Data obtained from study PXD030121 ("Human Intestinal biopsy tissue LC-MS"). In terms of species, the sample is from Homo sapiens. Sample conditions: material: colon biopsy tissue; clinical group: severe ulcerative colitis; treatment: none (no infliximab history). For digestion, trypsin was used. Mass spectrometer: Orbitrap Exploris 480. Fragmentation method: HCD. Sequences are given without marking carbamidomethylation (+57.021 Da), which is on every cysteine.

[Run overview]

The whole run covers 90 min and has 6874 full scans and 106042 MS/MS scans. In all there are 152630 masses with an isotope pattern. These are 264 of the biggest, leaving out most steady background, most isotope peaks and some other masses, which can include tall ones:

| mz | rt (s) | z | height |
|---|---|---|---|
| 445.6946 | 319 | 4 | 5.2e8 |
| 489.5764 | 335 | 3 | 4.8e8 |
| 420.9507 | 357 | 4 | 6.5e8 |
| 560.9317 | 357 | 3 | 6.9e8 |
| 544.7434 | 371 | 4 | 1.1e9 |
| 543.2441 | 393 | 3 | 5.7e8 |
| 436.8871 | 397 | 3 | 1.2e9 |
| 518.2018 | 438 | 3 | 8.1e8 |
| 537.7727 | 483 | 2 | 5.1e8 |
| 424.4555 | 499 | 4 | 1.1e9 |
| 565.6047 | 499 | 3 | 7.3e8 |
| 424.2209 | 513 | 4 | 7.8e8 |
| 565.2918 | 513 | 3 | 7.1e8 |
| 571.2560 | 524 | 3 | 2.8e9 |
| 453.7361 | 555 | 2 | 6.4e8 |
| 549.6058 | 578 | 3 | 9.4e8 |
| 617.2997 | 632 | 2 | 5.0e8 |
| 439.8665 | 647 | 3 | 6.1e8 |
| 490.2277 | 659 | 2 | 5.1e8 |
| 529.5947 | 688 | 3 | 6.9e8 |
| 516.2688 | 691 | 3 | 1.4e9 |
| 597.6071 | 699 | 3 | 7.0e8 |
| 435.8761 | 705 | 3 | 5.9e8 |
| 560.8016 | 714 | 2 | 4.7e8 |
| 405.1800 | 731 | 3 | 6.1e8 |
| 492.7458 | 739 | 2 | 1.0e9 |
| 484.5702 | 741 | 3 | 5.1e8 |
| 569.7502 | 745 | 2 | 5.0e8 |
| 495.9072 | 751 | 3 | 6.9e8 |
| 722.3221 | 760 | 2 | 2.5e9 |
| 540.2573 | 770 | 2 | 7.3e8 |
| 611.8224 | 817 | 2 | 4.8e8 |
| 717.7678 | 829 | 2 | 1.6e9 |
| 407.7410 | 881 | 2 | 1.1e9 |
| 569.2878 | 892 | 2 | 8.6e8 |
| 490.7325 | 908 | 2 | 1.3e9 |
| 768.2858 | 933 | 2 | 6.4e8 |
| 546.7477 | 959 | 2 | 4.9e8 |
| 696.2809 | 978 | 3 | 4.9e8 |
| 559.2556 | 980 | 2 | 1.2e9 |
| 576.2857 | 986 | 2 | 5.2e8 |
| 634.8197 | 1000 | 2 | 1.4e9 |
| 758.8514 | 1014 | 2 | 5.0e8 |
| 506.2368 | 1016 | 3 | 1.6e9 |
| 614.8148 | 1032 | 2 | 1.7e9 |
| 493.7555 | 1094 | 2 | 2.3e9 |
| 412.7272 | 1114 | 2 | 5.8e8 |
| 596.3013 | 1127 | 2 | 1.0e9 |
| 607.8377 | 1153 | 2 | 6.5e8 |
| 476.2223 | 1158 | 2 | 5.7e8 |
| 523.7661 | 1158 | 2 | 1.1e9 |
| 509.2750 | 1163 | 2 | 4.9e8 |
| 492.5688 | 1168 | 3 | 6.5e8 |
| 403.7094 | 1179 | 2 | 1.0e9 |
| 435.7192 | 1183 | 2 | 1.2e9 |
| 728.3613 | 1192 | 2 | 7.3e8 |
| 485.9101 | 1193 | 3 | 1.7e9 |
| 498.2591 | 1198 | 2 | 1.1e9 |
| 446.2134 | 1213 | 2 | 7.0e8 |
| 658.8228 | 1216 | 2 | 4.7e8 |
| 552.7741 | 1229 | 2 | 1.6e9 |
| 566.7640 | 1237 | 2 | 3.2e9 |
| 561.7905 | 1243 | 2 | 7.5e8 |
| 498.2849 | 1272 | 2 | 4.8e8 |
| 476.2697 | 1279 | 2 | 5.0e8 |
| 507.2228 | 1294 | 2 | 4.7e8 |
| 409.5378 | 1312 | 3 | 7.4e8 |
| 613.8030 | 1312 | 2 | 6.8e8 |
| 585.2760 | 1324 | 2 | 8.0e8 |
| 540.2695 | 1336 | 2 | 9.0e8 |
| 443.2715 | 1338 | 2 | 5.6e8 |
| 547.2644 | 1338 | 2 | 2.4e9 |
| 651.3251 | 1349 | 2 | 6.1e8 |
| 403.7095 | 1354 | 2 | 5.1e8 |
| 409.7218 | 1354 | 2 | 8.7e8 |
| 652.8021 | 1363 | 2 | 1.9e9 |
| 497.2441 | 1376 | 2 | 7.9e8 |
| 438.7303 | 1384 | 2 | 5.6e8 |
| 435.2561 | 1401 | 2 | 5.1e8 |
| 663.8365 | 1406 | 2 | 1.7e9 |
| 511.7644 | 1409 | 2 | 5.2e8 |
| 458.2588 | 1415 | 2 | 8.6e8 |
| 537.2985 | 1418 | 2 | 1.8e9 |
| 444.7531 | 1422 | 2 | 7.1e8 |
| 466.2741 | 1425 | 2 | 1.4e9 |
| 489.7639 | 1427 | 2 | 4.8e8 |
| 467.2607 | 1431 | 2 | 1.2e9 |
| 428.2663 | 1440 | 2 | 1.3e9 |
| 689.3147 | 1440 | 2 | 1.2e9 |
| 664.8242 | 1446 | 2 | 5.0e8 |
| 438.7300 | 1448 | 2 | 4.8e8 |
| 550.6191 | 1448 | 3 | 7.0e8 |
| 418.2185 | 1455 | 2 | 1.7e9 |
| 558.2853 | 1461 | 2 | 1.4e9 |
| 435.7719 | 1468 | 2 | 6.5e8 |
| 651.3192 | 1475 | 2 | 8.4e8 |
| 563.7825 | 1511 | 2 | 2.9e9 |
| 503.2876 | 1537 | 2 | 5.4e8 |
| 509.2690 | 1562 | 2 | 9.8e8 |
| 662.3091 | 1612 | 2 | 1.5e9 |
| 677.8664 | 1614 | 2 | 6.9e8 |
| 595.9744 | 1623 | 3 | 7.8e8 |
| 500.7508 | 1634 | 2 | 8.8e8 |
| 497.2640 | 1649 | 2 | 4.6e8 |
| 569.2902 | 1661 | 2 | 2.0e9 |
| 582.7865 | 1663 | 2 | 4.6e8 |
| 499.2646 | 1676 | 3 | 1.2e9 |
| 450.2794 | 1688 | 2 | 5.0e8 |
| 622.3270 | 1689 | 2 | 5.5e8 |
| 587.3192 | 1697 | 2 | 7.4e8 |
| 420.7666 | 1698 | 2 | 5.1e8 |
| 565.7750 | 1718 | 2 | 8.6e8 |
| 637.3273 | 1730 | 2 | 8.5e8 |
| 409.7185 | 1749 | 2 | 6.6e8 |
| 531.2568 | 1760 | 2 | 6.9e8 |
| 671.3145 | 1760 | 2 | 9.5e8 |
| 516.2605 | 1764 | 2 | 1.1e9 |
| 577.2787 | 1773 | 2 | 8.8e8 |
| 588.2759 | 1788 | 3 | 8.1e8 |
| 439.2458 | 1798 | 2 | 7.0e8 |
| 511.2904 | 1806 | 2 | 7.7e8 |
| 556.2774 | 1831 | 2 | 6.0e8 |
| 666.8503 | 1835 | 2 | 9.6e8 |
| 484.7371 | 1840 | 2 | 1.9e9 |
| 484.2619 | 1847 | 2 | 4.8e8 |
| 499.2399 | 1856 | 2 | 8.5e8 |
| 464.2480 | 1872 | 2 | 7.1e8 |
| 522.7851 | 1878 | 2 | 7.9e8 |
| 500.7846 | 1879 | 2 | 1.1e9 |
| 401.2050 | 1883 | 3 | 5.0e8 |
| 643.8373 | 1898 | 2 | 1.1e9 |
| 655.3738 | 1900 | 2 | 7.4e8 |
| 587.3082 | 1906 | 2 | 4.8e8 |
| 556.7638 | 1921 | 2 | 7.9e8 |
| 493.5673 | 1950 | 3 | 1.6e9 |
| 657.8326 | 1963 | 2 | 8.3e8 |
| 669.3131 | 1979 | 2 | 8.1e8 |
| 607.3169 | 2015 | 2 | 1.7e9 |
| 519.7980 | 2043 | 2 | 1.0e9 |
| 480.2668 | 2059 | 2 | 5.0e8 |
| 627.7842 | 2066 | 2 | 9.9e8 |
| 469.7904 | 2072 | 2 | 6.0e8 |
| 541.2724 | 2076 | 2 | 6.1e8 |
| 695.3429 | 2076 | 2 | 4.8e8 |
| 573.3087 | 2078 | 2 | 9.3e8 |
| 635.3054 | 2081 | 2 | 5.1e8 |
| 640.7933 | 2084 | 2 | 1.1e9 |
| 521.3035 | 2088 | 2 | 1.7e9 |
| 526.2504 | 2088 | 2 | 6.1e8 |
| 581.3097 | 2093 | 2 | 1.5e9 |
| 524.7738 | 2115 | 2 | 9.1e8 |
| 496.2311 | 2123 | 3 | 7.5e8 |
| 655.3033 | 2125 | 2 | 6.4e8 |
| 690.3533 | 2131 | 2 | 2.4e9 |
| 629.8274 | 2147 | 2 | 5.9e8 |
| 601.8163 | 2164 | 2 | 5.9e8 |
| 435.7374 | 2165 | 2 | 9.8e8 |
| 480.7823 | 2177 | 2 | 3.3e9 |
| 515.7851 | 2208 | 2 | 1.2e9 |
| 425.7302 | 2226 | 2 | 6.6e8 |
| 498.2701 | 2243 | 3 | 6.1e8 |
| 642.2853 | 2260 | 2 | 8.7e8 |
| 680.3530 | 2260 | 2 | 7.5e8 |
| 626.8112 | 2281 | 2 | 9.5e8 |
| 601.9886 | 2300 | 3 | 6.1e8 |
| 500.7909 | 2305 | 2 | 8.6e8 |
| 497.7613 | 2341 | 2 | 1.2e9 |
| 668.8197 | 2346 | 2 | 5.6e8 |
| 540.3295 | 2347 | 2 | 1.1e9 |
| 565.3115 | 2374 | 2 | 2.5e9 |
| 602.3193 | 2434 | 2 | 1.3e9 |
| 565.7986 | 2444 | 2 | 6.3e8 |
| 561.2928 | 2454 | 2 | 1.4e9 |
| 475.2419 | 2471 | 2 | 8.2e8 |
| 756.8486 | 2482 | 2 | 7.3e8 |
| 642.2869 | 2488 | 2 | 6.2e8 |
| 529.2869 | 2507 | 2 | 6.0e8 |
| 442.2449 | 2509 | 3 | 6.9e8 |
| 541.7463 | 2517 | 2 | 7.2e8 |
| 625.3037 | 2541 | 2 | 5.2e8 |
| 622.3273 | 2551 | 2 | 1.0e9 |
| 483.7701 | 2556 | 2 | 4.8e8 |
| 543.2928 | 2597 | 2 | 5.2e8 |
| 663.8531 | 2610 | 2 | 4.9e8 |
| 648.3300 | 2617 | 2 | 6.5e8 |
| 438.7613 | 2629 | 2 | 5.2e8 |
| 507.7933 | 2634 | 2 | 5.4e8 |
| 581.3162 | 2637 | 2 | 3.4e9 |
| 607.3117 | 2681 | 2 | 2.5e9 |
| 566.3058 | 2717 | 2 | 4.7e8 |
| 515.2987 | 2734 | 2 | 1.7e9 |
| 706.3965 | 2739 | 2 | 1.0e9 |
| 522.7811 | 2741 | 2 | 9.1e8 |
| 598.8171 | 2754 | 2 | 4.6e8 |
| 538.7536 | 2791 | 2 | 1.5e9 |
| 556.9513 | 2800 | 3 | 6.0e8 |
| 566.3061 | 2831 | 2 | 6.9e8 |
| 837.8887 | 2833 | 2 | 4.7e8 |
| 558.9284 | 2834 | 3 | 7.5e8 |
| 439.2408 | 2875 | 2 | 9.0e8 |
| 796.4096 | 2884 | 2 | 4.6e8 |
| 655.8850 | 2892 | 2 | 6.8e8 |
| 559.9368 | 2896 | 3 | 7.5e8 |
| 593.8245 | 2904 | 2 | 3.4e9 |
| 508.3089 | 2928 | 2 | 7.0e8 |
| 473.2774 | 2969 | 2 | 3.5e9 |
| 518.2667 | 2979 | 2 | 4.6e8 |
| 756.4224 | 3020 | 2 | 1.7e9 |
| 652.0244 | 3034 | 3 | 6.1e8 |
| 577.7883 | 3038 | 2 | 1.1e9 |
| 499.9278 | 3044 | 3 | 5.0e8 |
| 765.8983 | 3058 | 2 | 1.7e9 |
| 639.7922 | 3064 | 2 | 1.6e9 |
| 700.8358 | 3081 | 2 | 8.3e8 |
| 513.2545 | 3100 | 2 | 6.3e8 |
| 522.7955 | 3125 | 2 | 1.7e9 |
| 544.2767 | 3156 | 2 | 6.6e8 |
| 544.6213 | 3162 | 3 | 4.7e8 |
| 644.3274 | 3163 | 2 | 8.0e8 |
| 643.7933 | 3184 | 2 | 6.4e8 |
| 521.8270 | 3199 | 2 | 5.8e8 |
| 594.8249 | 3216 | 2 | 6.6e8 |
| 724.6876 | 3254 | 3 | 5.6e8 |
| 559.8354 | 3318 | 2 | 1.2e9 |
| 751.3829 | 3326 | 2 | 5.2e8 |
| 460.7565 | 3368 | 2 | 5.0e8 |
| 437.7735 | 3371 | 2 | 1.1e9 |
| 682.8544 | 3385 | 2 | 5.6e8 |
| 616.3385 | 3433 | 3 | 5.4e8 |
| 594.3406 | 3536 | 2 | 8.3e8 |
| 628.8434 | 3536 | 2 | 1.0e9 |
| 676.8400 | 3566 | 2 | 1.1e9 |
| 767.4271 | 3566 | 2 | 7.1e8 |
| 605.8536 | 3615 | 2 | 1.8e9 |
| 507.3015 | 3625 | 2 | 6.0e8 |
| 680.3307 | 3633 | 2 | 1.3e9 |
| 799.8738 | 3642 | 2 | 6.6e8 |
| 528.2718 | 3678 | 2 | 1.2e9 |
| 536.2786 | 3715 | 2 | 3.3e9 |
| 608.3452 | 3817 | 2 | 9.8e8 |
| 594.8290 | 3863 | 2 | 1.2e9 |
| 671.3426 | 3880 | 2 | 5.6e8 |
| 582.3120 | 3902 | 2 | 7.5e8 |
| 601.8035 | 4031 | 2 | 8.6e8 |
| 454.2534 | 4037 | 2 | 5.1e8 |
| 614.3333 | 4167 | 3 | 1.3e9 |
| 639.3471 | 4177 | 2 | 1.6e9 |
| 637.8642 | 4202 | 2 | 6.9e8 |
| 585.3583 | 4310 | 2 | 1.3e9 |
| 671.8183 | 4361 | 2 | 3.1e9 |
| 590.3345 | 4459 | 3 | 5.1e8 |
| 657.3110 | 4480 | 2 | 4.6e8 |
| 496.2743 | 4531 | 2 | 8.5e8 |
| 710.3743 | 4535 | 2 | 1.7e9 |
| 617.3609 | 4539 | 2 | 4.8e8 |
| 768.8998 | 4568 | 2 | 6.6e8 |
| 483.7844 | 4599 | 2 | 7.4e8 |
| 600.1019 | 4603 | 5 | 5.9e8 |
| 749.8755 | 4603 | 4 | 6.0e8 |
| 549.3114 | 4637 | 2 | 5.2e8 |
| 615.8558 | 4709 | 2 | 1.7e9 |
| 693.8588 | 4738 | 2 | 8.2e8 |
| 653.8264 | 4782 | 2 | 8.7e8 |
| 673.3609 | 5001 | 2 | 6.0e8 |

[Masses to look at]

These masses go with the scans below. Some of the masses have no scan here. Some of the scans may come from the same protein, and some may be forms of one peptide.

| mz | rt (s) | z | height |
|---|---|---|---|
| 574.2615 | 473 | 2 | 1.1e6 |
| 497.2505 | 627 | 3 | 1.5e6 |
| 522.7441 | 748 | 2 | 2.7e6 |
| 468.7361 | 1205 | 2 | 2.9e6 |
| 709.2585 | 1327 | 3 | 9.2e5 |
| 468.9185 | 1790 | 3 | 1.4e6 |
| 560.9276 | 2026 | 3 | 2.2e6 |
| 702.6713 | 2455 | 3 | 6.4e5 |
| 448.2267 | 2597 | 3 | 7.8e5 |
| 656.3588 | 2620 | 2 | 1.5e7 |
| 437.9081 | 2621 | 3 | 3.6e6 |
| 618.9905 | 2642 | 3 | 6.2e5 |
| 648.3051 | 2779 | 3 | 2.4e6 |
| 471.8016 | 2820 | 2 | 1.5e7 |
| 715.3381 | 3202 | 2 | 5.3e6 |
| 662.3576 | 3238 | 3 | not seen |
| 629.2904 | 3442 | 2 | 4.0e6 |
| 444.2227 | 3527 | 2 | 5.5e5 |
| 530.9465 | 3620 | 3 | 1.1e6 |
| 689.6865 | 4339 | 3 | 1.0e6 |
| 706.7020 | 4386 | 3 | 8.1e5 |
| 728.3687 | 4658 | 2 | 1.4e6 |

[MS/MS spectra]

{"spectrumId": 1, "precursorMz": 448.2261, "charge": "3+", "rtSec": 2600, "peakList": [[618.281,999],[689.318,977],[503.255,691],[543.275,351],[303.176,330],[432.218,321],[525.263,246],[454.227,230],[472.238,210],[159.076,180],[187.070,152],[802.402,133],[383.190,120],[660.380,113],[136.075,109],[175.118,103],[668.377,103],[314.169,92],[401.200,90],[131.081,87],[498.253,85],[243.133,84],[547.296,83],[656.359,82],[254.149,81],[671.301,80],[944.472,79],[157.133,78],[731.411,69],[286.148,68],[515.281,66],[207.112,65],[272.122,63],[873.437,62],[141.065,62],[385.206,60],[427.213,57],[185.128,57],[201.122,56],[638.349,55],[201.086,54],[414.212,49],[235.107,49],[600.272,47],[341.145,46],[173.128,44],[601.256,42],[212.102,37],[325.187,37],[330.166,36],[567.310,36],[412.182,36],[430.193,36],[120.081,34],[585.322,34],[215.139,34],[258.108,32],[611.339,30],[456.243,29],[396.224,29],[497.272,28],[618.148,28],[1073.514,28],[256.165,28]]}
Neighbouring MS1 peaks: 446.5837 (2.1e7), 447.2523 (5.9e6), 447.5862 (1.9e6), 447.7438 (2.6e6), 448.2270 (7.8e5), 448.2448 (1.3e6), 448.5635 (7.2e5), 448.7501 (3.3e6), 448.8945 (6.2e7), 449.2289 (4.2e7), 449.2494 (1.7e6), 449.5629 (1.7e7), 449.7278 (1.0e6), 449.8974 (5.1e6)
Top candidate: NLQNAIADAEQR [confident, 99%]
Annotation: internal-AI-CO = 157.133; internal-AD-CO = 159.076; y1 = 175.118; internal-AI = 185.128; internal-AD = 187.070; internal-AE = 201.086; internal-AIA = 256.165; internal-EQ = 258.108; y2-NH3 = 286.148; y2 = 303.176; y3-H2O = 414.212; y3 = 432.218; y4 = 503.255; y5-H2O = 600.272; y5-NH3 = 601.256; y5 = 618.281; y6-H2O = 671.301; y6 = 689.318; y7 = 802.402; y8 = 873.437

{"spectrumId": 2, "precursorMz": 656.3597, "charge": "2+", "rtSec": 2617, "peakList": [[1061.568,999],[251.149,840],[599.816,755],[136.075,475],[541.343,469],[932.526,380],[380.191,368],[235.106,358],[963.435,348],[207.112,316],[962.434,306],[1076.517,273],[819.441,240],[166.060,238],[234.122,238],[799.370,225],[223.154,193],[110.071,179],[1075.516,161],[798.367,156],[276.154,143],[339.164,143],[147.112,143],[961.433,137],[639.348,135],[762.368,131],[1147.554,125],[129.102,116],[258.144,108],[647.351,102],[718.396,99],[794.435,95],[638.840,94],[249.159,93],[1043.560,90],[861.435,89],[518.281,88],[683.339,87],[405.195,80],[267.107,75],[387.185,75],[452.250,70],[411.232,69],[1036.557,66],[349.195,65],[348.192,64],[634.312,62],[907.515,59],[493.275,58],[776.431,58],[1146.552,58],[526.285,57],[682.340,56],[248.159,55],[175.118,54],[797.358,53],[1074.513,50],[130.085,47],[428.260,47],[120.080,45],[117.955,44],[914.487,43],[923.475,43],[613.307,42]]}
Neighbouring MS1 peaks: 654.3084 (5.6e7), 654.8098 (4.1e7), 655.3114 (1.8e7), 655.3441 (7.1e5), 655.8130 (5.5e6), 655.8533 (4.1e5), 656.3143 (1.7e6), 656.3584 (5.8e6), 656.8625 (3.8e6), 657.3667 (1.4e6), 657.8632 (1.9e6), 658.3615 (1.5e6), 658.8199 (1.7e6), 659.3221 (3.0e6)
Top candidate: LHELTSLLEEK [confident, 99%]
Annotation: imm(H) = 110.071; y1-H2O = 129.102; y1-NH3 = 130.085; y1 = 147.112; a2 = 223.154; b2 = 251.149; y2-H2O = 258.144; internal-HE = 267.107; y2 = 276.154; b3 = 380.191; y3-H2O = 387.185; y3 = 405.195; b4 = 493.275; y4 = 518.281; y10++ = 599.816; prec-H2O++ = 647.351; y6 = 718.396; b7-H2O = 776.431; b7 = 794.435; y7 = 819.441; b8 = 907.515; y8 = 932.526; b9 = 1036.557; y9-H2O = 1043.560; y9 = 1061.568

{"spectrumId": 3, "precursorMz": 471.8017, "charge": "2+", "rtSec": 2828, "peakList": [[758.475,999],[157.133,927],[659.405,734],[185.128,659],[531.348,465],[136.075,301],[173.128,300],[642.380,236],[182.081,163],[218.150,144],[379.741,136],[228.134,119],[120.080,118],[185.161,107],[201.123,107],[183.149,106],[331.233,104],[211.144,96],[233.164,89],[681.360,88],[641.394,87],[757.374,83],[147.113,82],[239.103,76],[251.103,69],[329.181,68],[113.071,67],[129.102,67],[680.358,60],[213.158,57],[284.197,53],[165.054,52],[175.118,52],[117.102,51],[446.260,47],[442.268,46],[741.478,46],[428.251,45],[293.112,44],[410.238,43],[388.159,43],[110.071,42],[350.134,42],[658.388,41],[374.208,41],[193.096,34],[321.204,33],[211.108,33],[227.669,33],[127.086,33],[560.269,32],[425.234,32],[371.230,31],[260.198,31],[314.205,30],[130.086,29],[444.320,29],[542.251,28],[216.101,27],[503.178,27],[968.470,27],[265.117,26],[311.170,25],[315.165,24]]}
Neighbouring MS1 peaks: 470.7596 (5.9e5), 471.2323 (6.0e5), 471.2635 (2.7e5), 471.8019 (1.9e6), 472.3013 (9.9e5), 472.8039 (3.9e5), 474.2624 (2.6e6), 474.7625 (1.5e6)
Top candidate: ALVQSLLAK [confident, 99%]
Annotation: y1-H2O = 129.102; y1-NH3 = 130.086; y1 = 147.113; a2 = 157.133; b2 = 185.128; y2-NH3 = 201.123; internal-LV = 213.158; y2 = 218.150; internal-VQ = 228.134; b3 = 284.197; internal-QSL-H2O = 311.170; y3-NH3 = 314.205; internal-VQS = 315.165; y6-H2O++ = 321.204; internal-QSL = 329.181; y3 = 331.233; y7-NH3++ = 371.230; y7++ = 379.741; internal-LVQS = 428.251; internal-QSLL = 442.268; y4 = 444.320; y5 = 531.348; y6-H2O = 641.394; y6-NH3 = 642.380; y6 = 659.405; y7 = 758.475

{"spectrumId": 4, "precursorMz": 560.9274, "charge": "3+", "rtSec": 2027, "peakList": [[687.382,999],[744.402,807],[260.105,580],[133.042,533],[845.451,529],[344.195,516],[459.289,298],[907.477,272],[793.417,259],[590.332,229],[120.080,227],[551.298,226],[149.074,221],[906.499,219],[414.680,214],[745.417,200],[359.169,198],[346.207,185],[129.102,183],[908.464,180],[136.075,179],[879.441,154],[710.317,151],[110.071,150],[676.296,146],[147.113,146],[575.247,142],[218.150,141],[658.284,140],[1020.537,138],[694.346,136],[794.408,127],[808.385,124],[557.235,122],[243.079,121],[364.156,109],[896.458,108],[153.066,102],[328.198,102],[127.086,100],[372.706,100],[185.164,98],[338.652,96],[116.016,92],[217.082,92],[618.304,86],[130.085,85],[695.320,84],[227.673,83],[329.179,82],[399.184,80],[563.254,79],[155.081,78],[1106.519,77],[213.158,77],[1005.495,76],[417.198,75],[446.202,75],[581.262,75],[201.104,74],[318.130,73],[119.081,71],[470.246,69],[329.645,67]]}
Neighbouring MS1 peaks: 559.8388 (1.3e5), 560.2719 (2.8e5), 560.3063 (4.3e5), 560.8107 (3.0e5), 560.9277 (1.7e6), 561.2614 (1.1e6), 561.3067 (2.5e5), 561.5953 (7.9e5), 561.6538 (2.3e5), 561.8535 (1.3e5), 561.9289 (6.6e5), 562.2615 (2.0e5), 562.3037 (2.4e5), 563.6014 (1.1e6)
Top candidate: MQVSETCTGPMLQAK [confident, 99%]
Annotation: internal-GP-CO = 127.086; y1-H2O = 129.102; y1-NH3 = 130.085; imm(C(cam)) = 133.042; y1 = 147.113; internal-GP = 155.081; internal-SE = 217.082; y2 = 218.150; b2-NH3 = 243.079; b2 = 260.105; internal-SET = 318.130; y3-H2O = 328.198; y3-NH3 = 329.179; y6++ = 344.195; y3 = 346.207; b3 = 359.169; y7++ = 372.706; internal-VSET = 417.198; b4 = 446.202; y4 = 459.289; b5-H2O = 557.235; b5 = 575.247; y5 = 590.332; b6-H2O = 658.284; b6 = 676.296; y6 = 687.382; y7 = 744.402; y8 = 845.451; y9 = 1005.495; y10 = 1106.519

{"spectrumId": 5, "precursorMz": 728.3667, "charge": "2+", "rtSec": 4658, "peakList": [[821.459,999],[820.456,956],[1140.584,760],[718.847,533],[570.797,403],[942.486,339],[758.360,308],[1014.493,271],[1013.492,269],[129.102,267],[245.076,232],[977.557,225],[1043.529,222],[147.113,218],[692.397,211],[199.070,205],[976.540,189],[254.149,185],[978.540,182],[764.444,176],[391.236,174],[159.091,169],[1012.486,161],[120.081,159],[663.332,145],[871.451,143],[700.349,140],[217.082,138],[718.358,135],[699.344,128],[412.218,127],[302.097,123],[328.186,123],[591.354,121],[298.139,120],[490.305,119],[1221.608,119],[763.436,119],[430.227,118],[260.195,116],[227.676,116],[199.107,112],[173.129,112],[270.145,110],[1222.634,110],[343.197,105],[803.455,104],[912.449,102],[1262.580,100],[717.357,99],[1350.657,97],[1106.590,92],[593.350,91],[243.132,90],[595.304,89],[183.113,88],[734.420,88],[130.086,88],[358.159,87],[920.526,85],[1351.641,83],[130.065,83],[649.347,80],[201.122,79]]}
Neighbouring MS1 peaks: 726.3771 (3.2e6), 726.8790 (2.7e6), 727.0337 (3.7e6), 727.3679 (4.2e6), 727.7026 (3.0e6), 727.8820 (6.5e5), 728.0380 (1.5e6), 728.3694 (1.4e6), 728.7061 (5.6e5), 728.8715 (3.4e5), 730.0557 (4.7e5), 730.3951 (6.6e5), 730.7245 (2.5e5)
Top candidate: ESVPTAIYCFLR [confident, 99%]
Annotation: imm(F) = 120.081; b2-H2O = 199.070; b2 = 217.082; internal-PTA = 270.145; b3-H2O = 298.139; y9++ = 570.797; y4 = 595.304; y5 = 758.360; y6 = 871.451; y7 = 942.486; y8 = 1043.529; y9 = 1140.584; y10-NH3 = 1222.634

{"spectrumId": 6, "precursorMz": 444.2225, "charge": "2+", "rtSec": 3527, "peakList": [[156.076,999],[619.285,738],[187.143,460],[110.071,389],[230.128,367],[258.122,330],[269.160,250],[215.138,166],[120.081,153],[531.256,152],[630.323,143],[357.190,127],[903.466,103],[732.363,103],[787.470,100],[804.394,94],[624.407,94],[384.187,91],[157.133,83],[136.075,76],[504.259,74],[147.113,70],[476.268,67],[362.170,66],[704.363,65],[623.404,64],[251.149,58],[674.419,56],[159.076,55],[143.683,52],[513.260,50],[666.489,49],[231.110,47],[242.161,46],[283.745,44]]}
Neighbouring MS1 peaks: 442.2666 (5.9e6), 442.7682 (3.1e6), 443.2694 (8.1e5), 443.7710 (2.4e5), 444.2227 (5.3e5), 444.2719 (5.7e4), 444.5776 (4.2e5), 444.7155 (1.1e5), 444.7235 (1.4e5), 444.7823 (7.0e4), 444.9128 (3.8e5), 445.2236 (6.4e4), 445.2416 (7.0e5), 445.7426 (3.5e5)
Top candidate: RAEFDIH [fairly confident, 95%]
Annotation: imm(H) = 110.071; imm(F) = 120.081; y1 = 156.076; y2-H2O = 251.149; y2 = 269.160; b3 = 357.190; y3 = 384.187; b4 = 504.259; y4 = 531.256; b5 = 619.285; b6 = 732.363

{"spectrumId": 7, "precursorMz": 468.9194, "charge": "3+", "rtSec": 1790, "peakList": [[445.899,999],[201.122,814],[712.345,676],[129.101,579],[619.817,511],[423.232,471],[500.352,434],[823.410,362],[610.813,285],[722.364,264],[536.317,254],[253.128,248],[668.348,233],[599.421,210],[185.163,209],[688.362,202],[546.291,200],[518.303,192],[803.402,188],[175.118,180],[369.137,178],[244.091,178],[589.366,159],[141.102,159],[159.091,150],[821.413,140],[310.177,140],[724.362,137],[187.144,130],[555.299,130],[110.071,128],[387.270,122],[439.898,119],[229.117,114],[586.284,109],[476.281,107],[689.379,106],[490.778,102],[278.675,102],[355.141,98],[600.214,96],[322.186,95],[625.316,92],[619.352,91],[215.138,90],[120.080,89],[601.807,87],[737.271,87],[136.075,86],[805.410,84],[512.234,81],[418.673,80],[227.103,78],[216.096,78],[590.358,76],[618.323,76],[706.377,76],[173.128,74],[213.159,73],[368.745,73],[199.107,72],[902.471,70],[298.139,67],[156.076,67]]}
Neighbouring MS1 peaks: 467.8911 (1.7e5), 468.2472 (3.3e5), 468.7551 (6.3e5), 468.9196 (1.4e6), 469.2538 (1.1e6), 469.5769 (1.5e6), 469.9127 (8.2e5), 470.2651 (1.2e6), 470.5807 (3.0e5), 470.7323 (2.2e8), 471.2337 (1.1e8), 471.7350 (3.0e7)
Top candidate: IKNEVDST(-18.01)LTFR [leaning, 80%]; else IKNEVDS(-18.01)TLTFR [doubtful, 5%]
Annotation, taking the likeliest candidate: imm(F) = 120.080; y1 = 175.118; y5++ = 310.177; y2 = 322.186; y3 = 423.232; y4-H2O = 518.303; y4 = 536.317; y5 = 619.352; y6 = 706.377; y7-H2O = 803.402; y7 = 821.413; y8-H2O = 902.471

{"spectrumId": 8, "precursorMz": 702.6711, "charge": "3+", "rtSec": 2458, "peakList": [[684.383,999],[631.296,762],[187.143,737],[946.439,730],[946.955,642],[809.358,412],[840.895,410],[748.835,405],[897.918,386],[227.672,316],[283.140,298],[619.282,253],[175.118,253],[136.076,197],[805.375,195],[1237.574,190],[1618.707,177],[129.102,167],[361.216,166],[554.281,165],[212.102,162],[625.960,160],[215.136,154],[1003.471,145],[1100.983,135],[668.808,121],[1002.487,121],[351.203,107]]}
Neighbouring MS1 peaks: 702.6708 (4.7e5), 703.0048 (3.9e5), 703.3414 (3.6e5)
Top candidate: TLPNAICVGAGDKPMNEYR [confident, 99%]
Annotation: imm(Y) = 136.076; y1 = 175.118; a2 = 187.143; internal-PN = 212.102; b2 = 215.136; internal-PNA = 283.140; y11++ = 619.282; y17+++ = 631.296; y12++ = 668.808; y13++ = 748.835; y14++ = 805.375; y6 = 809.358; y15++ = 840.895; y16++ = 897.918; y17++ = 946.439; y11 = 1237.574

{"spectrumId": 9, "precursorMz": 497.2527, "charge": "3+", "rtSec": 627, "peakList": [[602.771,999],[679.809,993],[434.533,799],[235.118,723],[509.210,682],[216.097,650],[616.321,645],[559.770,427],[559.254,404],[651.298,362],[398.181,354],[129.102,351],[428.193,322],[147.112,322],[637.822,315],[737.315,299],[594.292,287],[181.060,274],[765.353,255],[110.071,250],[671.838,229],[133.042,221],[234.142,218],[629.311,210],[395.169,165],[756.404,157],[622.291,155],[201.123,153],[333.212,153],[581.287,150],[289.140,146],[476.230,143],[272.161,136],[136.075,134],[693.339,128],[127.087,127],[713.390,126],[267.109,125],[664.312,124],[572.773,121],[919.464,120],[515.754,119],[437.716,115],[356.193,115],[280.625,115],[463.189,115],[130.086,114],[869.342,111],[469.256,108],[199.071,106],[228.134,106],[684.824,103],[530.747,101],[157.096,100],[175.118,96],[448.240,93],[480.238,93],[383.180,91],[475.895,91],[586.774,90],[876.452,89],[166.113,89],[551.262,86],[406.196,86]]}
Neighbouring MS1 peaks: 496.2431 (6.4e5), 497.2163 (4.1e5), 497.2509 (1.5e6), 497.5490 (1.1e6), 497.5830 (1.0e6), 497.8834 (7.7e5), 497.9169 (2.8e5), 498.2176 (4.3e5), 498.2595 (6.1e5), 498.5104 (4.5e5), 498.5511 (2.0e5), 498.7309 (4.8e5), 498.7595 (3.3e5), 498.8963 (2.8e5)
Top candidate: SQLNQYHK(+43.01)DVSK [fairly confident, 85%]
Annotation: imm(H) = 110.071; y1-H2O = 129.102; y1-NH3 = 130.086; imm(Y) = 136.075; y1 = 147.112; b2-NH3 = 199.071; b2 = 216.097; y2 = 234.142; y3 = 333.212; internal-QLN = 356.193; y4 = 448.240; y8-NH3++ = 515.754; y9-NH3++ = 572.773; y9++ = 581.287; y10-NH3++ = 629.311; y10++ = 637.822; y11-NH3++ = 693.339; y6 = 756.404; y7 = 919.464

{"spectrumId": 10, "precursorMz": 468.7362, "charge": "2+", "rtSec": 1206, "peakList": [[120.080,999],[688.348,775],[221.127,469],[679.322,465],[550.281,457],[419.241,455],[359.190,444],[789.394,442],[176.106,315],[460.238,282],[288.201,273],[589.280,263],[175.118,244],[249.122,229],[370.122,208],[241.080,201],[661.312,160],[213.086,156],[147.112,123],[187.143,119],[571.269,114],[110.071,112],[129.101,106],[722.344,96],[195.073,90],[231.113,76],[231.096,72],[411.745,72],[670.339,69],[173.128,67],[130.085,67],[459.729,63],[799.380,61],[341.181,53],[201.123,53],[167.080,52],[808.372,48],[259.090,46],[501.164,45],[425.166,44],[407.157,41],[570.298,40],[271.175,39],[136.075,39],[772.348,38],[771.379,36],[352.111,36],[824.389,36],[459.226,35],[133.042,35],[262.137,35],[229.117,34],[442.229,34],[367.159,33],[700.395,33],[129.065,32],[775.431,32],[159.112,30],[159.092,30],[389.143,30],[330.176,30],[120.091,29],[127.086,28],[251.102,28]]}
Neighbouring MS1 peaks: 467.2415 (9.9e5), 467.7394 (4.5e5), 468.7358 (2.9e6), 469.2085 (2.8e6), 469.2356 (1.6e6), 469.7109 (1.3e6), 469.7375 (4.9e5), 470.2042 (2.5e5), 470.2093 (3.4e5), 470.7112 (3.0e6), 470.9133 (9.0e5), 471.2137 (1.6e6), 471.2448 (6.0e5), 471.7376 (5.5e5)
Top candidate: FTVETPDK [confident, 99%]
Annotation: imm(F) = 120.080; y1-H2O = 129.101; y1-NH3 = 130.085; y1 = 147.112; internal-TV-CO = 173.128; internal-TV = 201.123; internal-PD = 213.086; a2 = 221.127; internal-VE = 229.117; internal-ET = 231.096; b2-H2O = 231.113; b2 = 249.122; y2 = 262.137; b3-H2O = 330.176; y3-H2O = 341.181; y3 = 359.190; y4-H2O = 442.229; b4-H2O = 459.226; prec-H2O++ = 459.729; y4 = 460.238; y5-H2O = 571.269; y5 = 589.280; y6-H2O = 670.339; y6 = 688.348; y7-H2O = 771.379; b7-H2O = 772.348; y7 = 789.394

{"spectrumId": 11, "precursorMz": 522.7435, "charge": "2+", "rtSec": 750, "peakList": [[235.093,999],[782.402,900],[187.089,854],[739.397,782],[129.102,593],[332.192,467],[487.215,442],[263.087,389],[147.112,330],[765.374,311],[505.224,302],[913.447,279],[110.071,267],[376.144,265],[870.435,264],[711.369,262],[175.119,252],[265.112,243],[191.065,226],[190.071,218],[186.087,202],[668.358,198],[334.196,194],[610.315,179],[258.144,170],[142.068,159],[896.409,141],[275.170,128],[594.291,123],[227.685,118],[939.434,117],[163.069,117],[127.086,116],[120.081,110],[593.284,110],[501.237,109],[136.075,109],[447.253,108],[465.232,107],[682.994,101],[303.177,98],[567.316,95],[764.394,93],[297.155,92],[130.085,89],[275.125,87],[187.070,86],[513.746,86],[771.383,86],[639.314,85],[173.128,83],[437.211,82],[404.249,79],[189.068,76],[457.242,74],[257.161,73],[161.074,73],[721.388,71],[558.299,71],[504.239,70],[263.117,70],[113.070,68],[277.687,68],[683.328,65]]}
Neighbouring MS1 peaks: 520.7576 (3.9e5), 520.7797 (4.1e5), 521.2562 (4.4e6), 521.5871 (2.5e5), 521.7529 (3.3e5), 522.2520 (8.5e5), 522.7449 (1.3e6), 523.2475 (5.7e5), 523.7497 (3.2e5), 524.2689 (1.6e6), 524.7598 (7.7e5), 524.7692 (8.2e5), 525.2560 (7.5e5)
Top candidate: MMATYK(+43.01)EK [fairly confident, 90%]
Annotation: y1-H2O = 129.102; y1-NH3 = 130.085; imm(Y) = 136.075; y1 = 147.112; a2 = 235.093; y2-H2O = 258.144; b2 = 263.087; y3 = 447.253; y4-NH3 = 593.284; y4 = 610.315; y5 = 711.369; y6-H2O = 764.394; y6-NH3 = 765.374; y6 = 782.402; y7-NH3 = 896.409; y7 = 913.447

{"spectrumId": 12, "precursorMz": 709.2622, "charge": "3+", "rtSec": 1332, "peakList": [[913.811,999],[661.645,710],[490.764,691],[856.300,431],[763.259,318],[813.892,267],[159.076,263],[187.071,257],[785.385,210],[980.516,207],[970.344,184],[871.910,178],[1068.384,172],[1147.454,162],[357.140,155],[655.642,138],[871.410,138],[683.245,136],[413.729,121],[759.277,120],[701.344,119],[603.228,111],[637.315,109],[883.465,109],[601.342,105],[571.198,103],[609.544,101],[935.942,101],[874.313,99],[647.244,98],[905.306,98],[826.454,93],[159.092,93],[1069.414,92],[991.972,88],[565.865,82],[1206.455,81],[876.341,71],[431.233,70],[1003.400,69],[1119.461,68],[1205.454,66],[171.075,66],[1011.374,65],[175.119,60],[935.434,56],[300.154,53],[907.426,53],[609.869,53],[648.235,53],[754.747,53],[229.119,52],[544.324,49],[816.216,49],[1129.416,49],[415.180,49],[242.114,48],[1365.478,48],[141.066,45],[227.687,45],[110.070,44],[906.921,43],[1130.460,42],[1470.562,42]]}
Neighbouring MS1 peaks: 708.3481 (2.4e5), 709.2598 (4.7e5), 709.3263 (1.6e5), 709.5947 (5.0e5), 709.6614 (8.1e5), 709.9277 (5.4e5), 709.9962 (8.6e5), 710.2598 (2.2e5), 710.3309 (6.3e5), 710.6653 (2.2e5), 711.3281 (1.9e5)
Top candidate: DAIDWCCHGHDCCYTR [confident, 99%]
Annotation: imm(H) = 110.070; a2 = 159.076; imm(W) = 159.092; y1 = 175.119; b2 = 187.071; internal-ID = 229.119; b3 = 300.154; b4 = 415.180; y9++ = 603.228; y13+++ = 609.544; y10++ = 683.245; y11-NH3++ = 754.747; y5 = 759.277; y11++ = 763.259; y12++ = 856.300; y6 = 874.313; y13-NH3++ = 905.306; y13++ = 913.811; y14++ = 970.344; y7 = 1011.374; y8 = 1068.384; y9 = 1205.454; y9 iso1 = 1206.455; y10 = 1365.478

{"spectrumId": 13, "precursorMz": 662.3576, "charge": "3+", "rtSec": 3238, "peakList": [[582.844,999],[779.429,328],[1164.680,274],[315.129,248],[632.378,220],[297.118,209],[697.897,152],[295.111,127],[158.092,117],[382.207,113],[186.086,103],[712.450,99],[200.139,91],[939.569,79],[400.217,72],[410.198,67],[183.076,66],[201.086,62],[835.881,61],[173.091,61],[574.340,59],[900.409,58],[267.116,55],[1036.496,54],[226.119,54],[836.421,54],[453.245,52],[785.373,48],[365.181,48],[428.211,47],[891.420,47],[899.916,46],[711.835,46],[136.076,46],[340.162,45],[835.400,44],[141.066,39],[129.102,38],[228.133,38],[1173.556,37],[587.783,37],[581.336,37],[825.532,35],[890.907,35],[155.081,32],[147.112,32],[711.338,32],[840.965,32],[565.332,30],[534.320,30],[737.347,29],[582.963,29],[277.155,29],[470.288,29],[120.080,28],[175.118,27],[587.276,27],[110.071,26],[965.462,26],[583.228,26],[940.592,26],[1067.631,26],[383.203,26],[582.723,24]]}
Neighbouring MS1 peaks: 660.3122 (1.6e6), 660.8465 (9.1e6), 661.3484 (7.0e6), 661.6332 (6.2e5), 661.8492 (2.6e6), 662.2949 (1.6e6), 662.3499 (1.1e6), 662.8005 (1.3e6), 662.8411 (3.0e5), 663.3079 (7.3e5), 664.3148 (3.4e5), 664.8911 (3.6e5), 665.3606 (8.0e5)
Top candidate: EANIYMVPQNIKPALQR [confident, 99%]
Annotation: imm(Y) = 136.076; y1-NH3 = 158.092; a2 = 173.091; y1 = 175.118; b2-H2O = 183.076; internal-AN = 186.086; internal-NI-CO = 200.139; b2 = 201.086; internal-PQ = 226.119; internal-NI = 228.133; internal-YM-CO = 267.116; internal-IY = 277.155; internal-YM = 295.111; b3-H2O = 297.118; b3 = 315.129; internal-PQN = 340.162; a4 = 400.217; b4-H2O = 410.198; b4 = 428.211; internal-PQNI = 453.245; y8++ = 470.288; y9++ = 534.320; internal-PQNIK = 581.336; y10++ = 582.844; y11++ = 632.378; y12++ = 697.897; y6 = 712.450; y13++ = 779.429; y7 = 825.532; y8 = 939.569; y9 = 1067.631; y10 = 1164.680

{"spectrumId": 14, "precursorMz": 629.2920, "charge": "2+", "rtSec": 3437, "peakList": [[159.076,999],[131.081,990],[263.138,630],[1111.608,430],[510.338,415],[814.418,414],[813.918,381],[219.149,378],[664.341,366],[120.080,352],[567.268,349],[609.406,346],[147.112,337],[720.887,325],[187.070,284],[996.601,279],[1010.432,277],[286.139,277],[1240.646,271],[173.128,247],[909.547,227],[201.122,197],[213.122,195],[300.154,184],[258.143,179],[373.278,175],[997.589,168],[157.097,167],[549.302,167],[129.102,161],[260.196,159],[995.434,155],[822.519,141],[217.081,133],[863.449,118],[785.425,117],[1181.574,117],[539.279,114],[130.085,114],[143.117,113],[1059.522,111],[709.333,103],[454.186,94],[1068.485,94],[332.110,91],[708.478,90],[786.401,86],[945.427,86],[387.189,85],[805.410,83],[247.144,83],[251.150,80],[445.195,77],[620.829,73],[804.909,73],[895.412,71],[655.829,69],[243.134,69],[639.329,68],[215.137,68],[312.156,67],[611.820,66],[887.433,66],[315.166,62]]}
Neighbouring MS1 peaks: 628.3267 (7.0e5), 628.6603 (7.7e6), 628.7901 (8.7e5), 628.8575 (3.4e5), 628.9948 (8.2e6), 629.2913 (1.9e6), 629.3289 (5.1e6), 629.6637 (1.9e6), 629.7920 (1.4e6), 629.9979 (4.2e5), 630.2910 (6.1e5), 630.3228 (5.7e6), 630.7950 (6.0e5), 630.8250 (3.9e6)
Top candidate: GVCHIPMAEPF [tentative, 40%]
Annotation: imm(F) = 120.080; a2 = 129.102; b2 = 157.097; y2 = 263.138; b4 = 454.186; b5 = 567.268; b9 = 995.434

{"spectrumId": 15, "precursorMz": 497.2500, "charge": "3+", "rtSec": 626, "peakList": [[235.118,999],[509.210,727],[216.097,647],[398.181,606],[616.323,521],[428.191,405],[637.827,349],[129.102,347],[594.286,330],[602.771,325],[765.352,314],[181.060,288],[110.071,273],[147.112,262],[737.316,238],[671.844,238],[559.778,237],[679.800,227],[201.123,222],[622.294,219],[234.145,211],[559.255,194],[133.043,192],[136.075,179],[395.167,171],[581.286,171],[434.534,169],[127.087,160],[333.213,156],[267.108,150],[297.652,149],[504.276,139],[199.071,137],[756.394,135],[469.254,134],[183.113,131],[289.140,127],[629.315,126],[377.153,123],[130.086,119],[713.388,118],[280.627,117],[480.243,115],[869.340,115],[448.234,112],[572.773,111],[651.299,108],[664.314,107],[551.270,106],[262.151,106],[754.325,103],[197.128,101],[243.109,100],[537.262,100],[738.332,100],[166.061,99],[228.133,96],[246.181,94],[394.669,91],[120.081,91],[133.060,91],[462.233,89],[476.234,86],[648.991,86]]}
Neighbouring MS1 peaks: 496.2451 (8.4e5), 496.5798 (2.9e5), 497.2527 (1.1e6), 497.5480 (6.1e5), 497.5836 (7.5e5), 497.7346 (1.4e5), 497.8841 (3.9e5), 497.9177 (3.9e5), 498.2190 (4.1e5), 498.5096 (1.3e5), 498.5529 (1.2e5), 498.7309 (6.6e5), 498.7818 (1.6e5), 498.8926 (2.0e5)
Same precursor as scan 9 and at about the same time. Shared peaks include scan 9's b2, y1, y2, y3, y4, y6, y9++ and y10++.
Top candidate: SQLNQYHK(+43.01)DVSK [fairly confident, 85%]
Annotation: imm(H) = 110.071; y1-H2O = 129.102; y1-NH3 = 130.086; imm(Y) = 136.075; y1 = 147.112; b2-NH3 = 199.071; b2 = 216.097; y2 = 234.145; y3 = 333.213; y4 = 448.234; y9-NH3++ = 572.773; y9++ = 581.286; y10-NH3++ = 629.315; y10++ = 637.827; y6 = 756.394

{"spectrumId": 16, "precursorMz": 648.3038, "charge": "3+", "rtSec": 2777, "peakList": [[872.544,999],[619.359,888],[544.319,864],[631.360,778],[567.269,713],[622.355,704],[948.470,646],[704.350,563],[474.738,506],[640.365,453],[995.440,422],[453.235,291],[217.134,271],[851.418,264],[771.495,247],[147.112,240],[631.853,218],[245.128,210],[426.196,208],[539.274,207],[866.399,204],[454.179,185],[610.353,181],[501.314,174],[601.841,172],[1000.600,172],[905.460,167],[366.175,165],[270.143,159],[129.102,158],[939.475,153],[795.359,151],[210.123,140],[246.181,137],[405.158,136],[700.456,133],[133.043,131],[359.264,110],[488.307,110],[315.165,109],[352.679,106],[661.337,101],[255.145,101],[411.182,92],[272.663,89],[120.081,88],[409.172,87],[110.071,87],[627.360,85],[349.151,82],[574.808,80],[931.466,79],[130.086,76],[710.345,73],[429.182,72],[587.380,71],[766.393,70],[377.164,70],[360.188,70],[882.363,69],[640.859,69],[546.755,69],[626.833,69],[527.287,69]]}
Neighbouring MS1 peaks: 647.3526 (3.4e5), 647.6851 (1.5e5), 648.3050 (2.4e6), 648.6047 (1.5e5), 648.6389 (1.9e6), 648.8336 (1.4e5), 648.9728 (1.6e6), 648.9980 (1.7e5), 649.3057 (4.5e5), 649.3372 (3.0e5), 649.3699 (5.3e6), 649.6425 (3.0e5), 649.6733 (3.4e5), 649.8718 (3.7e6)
Top candidate: GVCHIPMAEPFCPK(+43.01)TR [fairly confident, 90%]
Annotation: imm(H) = 110.071; imm(F) = 120.081; a2 = 129.102; imm(C(cam)) = 133.043; y4++ = 272.663; y5++ = 352.679; internal-PFC = 405.158; internal-CHI = 411.182; internal-PMAE = 429.182; y7++ = 474.738; y4-NH3 = 527.287; a5 = 539.274; y4 = 544.319; b10++ = 546.755; b5 = 567.269; y5 = 704.350; b7 = 795.359; y6 = 851.418; b8 = 866.399; y7 = 948.470; b9 = 995.440

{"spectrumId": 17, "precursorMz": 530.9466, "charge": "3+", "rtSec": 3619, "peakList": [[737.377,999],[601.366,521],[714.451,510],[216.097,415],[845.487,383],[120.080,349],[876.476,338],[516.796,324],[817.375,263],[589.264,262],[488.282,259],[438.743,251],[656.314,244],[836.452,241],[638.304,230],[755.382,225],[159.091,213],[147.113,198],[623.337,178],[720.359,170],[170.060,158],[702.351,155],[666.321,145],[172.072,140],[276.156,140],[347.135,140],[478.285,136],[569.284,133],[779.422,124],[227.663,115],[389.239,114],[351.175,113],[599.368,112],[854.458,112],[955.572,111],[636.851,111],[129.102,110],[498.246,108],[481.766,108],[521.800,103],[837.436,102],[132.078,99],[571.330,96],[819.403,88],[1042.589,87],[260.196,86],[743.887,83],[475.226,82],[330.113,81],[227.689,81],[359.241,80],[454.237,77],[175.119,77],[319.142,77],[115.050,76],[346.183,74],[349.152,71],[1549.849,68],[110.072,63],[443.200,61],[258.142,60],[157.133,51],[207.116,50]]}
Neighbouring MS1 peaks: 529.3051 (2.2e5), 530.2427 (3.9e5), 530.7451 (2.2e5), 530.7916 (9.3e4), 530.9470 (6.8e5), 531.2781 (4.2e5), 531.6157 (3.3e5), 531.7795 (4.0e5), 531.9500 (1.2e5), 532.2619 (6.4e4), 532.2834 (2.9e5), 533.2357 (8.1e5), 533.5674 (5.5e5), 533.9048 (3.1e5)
Top candidate: NGFMVSPMKPLEIK [confident, 98%]
Annotation: imm(F) = 120.080; y1-H2O = 129.102; y1 = 147.113; b2 = 172.072; y2 = 260.196; b3 = 319.142; y3 = 389.239; y8++ = 478.285; y9++ = 521.800; y10++ = 571.330; y5 = 599.368; y11++ = 636.851; b12++ = 666.321; y8 = 955.572; y9 = 1042.589
Probably mixed in: NVHFASVVNSFIEK (3+), giving y2 = 276.156; b3 = 351.175; b4 = 498.246; b5 = 569.284; y5 = 623.337; b6 = 656.314; y6 = 737.377; b7 = 755.382; y7 = 836.452

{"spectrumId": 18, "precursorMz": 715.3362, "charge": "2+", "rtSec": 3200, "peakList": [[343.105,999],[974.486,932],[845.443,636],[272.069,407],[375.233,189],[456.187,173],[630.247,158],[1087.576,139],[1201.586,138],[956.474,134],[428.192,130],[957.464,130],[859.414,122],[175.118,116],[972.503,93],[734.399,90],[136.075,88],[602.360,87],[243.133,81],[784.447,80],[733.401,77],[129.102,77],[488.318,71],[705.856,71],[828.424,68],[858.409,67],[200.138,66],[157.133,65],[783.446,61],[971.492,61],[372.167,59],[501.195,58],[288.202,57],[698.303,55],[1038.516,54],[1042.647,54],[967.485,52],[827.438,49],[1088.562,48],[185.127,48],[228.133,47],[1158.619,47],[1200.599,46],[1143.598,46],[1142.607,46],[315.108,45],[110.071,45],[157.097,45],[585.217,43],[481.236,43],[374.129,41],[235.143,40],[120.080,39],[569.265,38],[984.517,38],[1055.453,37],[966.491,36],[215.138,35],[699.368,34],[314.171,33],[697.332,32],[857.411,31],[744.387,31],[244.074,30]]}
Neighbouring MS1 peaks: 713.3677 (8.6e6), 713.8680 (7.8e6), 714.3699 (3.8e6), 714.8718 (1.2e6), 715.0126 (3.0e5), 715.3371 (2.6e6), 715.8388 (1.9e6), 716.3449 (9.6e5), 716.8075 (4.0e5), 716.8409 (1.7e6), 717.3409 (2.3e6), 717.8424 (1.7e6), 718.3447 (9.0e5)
Top candidate: CQ(-17.03)ALEENNLSLR [leaning, 75%]
Annotation: internal-AL-CO = 157.133; y1 = 175.118; internal-AL = 185.127; internal-NL-CO = 200.138; internal-LE-CO = 215.138; internal-NL = 228.133; internal-LE = 243.133; a2 = 244.074; b2 = 272.069; y2 = 288.202; internal-ALE = 314.171; a3 = 315.108; b3 = 343.105; y3 = 375.233; a4 = 428.192; b4 = 456.187; y4 = 488.318; y5 = 602.360; y7-H2O = 827.438; y7-NH3 = 828.424; y7 = 845.443; y8-H2O = 956.474; y8-NH3 = 957.464; y8 = 974.486; y9 = 1087.576

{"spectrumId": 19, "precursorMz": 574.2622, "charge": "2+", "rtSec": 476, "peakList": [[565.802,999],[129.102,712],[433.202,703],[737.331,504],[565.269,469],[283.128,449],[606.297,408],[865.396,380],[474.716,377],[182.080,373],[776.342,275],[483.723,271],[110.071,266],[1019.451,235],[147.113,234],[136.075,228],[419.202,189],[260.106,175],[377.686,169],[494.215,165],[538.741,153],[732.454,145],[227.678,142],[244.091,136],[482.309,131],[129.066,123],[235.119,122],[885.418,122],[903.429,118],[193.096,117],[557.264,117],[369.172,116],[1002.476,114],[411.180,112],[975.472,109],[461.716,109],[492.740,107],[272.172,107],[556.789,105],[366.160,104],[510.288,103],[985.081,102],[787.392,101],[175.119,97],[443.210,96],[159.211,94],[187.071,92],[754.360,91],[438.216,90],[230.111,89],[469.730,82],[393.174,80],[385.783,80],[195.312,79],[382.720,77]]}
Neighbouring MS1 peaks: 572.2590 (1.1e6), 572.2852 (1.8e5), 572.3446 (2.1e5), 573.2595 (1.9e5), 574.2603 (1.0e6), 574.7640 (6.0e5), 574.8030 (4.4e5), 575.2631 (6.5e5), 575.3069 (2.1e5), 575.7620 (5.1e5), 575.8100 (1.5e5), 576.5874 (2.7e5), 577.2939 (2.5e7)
Top candidate: AGDKPHMQTY [confident, 99%]
Annotation: imm(H) = 110.071; b2 = 129.066; imm(Y) = 136.075; y1 = 182.080; internal-QT = 230.111; b5++ = 235.119; b3 = 244.091; internal-MQ = 260.106; y2 = 283.128; internal-PHM = 366.160; b7++ = 369.172; y3-H2O = 393.174; y3 = 411.180; b8++ = 433.202; b9-H2O++ = 474.716; b9++ = 483.723; internal-PHMQ = 494.215; y9++ = 538.741; b6 = 606.297; b7 = 737.331; y6 = 776.342; b8 = 865.396; y8 = 1019.451

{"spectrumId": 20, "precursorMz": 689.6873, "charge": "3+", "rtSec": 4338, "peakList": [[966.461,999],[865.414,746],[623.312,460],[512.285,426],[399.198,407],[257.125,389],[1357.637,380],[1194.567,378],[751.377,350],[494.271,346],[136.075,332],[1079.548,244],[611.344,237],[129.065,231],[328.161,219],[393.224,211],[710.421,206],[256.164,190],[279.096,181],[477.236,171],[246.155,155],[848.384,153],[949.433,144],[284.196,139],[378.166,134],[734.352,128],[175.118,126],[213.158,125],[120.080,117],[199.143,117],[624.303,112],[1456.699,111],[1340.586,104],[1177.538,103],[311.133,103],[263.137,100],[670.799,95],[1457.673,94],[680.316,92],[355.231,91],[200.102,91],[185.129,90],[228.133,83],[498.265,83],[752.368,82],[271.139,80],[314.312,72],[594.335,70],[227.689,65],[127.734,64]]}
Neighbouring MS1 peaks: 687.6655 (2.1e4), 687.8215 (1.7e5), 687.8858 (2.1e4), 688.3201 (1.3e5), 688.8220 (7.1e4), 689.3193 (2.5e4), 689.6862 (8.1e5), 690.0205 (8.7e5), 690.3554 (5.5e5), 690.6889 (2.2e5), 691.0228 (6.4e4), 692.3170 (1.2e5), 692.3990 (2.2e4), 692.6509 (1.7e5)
Top candidate: GAQAAIVVYDITNQETFAR [confident, 99%]
Annotation: imm(F) = 120.080; b2 = 129.065; imm(Y) = 136.075; y1 = 175.118; internal-AI = 185.129; internal-VV = 199.143; internal-AQ = 200.102; internal-IV = 213.158; y2 = 246.155; internal-AAI = 256.164; b3 = 257.125; internal-VY = 263.137; internal-AQA = 271.139; internal-YD = 279.096; internal-AIV = 284.196; b4-NH3 = 311.133; b4 = 328.161; internal-AAIV = 355.231; internal-VYD = 378.166; y3 = 393.224; b5 = 399.198; internal-VVYD = 477.236; y4 = 494.271; b6 = 512.285; b7 = 611.344; y5 = 623.312; y11-NH3++ = 670.799; b8 = 710.421; y6-NH3 = 734.352; y6 = 751.377; y7-NH3 = 848.384; y7 = 865.414; y8-NH3 = 949.433; y8 = 966.461; y9 = 1079.548; y10-NH3 = 1177.538; y10 = 1194.567; y11 = 1357.637; y12 = 1456.699

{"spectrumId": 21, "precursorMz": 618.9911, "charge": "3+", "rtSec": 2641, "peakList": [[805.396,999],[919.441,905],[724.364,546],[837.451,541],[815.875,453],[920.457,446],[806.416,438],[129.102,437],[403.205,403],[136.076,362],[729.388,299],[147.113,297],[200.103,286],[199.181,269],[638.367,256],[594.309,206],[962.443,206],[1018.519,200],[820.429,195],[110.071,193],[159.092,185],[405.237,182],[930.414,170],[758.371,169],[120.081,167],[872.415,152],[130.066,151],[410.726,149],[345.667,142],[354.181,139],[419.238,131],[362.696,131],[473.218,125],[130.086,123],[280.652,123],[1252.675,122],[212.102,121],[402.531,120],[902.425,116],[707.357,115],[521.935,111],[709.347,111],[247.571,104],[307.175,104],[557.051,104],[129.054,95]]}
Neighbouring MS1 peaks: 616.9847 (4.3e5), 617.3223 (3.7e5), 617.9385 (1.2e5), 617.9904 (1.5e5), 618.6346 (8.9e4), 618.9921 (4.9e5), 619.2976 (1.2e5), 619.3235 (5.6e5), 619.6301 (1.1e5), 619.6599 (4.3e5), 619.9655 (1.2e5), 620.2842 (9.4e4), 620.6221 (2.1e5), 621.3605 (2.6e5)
Top candidate: AQKPNGQLVNPNNFWK [fairly confident, 90%]
Annotation: imm(F) = 120.081; y1-H2O = 129.102; y1-NH3 = 130.086; y1 = 147.113; imm(W) = 159.092; b2 = 200.103; internal-PN = 212.102; b7-NH3++ = 354.181; b7++ = 362.696; y6++ = 403.205; b8-NH3++ = 410.726; b8++ = 419.238; internal-PNNF = 473.218; y4 = 594.309; b7-NH3 = 707.357; b7 = 724.364; y6 = 805.396; b8-NH3 = 820.429; b8 = 837.451; y7-NH3 = 902.425; y7 = 919.441; y8 = 1018.519

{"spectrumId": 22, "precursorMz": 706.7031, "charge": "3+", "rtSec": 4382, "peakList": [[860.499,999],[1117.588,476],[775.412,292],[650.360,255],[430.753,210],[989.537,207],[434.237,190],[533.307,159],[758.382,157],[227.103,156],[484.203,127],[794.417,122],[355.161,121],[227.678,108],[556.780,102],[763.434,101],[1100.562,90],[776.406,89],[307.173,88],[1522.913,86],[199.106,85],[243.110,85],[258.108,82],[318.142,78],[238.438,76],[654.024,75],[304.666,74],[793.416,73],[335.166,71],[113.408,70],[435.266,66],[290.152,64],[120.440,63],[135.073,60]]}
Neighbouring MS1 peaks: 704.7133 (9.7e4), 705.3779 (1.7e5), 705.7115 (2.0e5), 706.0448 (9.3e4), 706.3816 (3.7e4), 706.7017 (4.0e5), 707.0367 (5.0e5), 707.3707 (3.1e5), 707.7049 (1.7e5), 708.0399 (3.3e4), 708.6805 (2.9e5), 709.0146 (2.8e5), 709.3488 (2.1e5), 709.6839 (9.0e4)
Top candidate: K(+43.01)YVVQNPEQEPLSQFLR [leaning, 70%]; else (+43.01)-KYVVQNPEQEPLSQFLR [doubtful, 20%]
Annotation, taking the likeliest candidate: internal-PE-CO = 199.106; internal-PE = 227.103; internal-QN = 243.110; internal-EQ = 258.108; a2 = 307.173; b2-NH3 = 318.142; b2 = 335.166; internal-PEQ = 355.161; y7++ = 430.753; b3 = 434.237; y3 = 435.266; internal-PEQE = 484.203; b4 = 533.307; b9-NH3++ = 556.780; y5 = 650.360; b6-NH3 = 758.382; y6 = 763.434; b6 = 775.412; y13++ = 793.416; y7 = 860.499; y8 = 989.537; y9-NH3 = 1100.562; y9 = 1117.588

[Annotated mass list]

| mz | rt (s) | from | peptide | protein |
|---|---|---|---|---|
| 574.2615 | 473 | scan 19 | AGDKPHMQTY | SDHB |
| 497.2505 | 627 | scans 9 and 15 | SQLNQYHK(+43.01)DVSK | POF1B |
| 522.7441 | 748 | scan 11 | MMATYK(+43.01)EK | SDHB |
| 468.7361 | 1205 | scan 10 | FTVETPDK | SERPINA7 |
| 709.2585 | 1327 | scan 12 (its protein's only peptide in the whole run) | DAIDWCCHGHDCCYTR | PLA2G10 (rests on one peptide) |
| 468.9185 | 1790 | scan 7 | IKNEVDST(-18.01)LTFR (site uncertain) | SDHB |
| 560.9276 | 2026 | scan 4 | MQVSETCTGPMLQAK | POF1B |
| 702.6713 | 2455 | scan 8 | TLPNAICVGAGDKPMNEYR | DOCK2 |
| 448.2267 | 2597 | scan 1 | NLQNAIADAEQR | KRT5 (or a close relative), a contaminant |
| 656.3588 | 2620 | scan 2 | LHELTSLLEEK | POF1B |
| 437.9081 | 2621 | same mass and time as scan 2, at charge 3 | LHELTSLLEEK | POF1B |
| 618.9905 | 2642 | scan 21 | AQKPNGQLVNPNNFWK | B3GNT7 |
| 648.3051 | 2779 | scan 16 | GVCHIPMAEPFCPK(+43.01)TR | MTAP |
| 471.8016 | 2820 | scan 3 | ALVQSLLAK | ADPRS |
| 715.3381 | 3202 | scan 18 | CQ(-17.03)ALEENNLSLR (uncertain) | POF1B, if the peptide is right |
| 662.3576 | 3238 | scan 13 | EANIYMVPQNIKPALQR | DYSF |
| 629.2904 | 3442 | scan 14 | GVCHIPMAEPF (only a guess) | MTAP, if the peptide is right |
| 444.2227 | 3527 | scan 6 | RAEFDIH | MIOS |
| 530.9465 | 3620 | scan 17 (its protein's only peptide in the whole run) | NGFMVSPMKPLEIK | DPP9 (rests on one peptide) |
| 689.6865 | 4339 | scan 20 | GAQAAIVVYDITNQETFAR | RAB5B |
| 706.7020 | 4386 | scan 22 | K(+43.01)YVVQNPEQEPLSQFLR (site uncertain) | POF1B |
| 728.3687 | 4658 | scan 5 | ESVPTAIYCFLR | ADPRS |

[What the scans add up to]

- Scans 2, 4, 9, 15 and 22: 4 peptides of Protein POF1B (POF1B, Q8WVV4). These scans cover residues 138-154, 438-452, 480-491 and 503-513 of its 589 residues. Scan 18 may belong here too.
- Scans 3 and 5: 2 peptides of ADP-ribosylhydrolase ARH3 (ADPRS, Q9NX46). These scans cover residues 84-92 and 275-286 of its 363 residues.
- Scans 7, 11 and 19: 3 peptides of Succinate dehydrogenase [ubiquinone] iron-sulfur subunit, mitochondrial (SDHB, P21912). These scans cover residues 52-61, 79-90 and 269-276 of its 280 residues.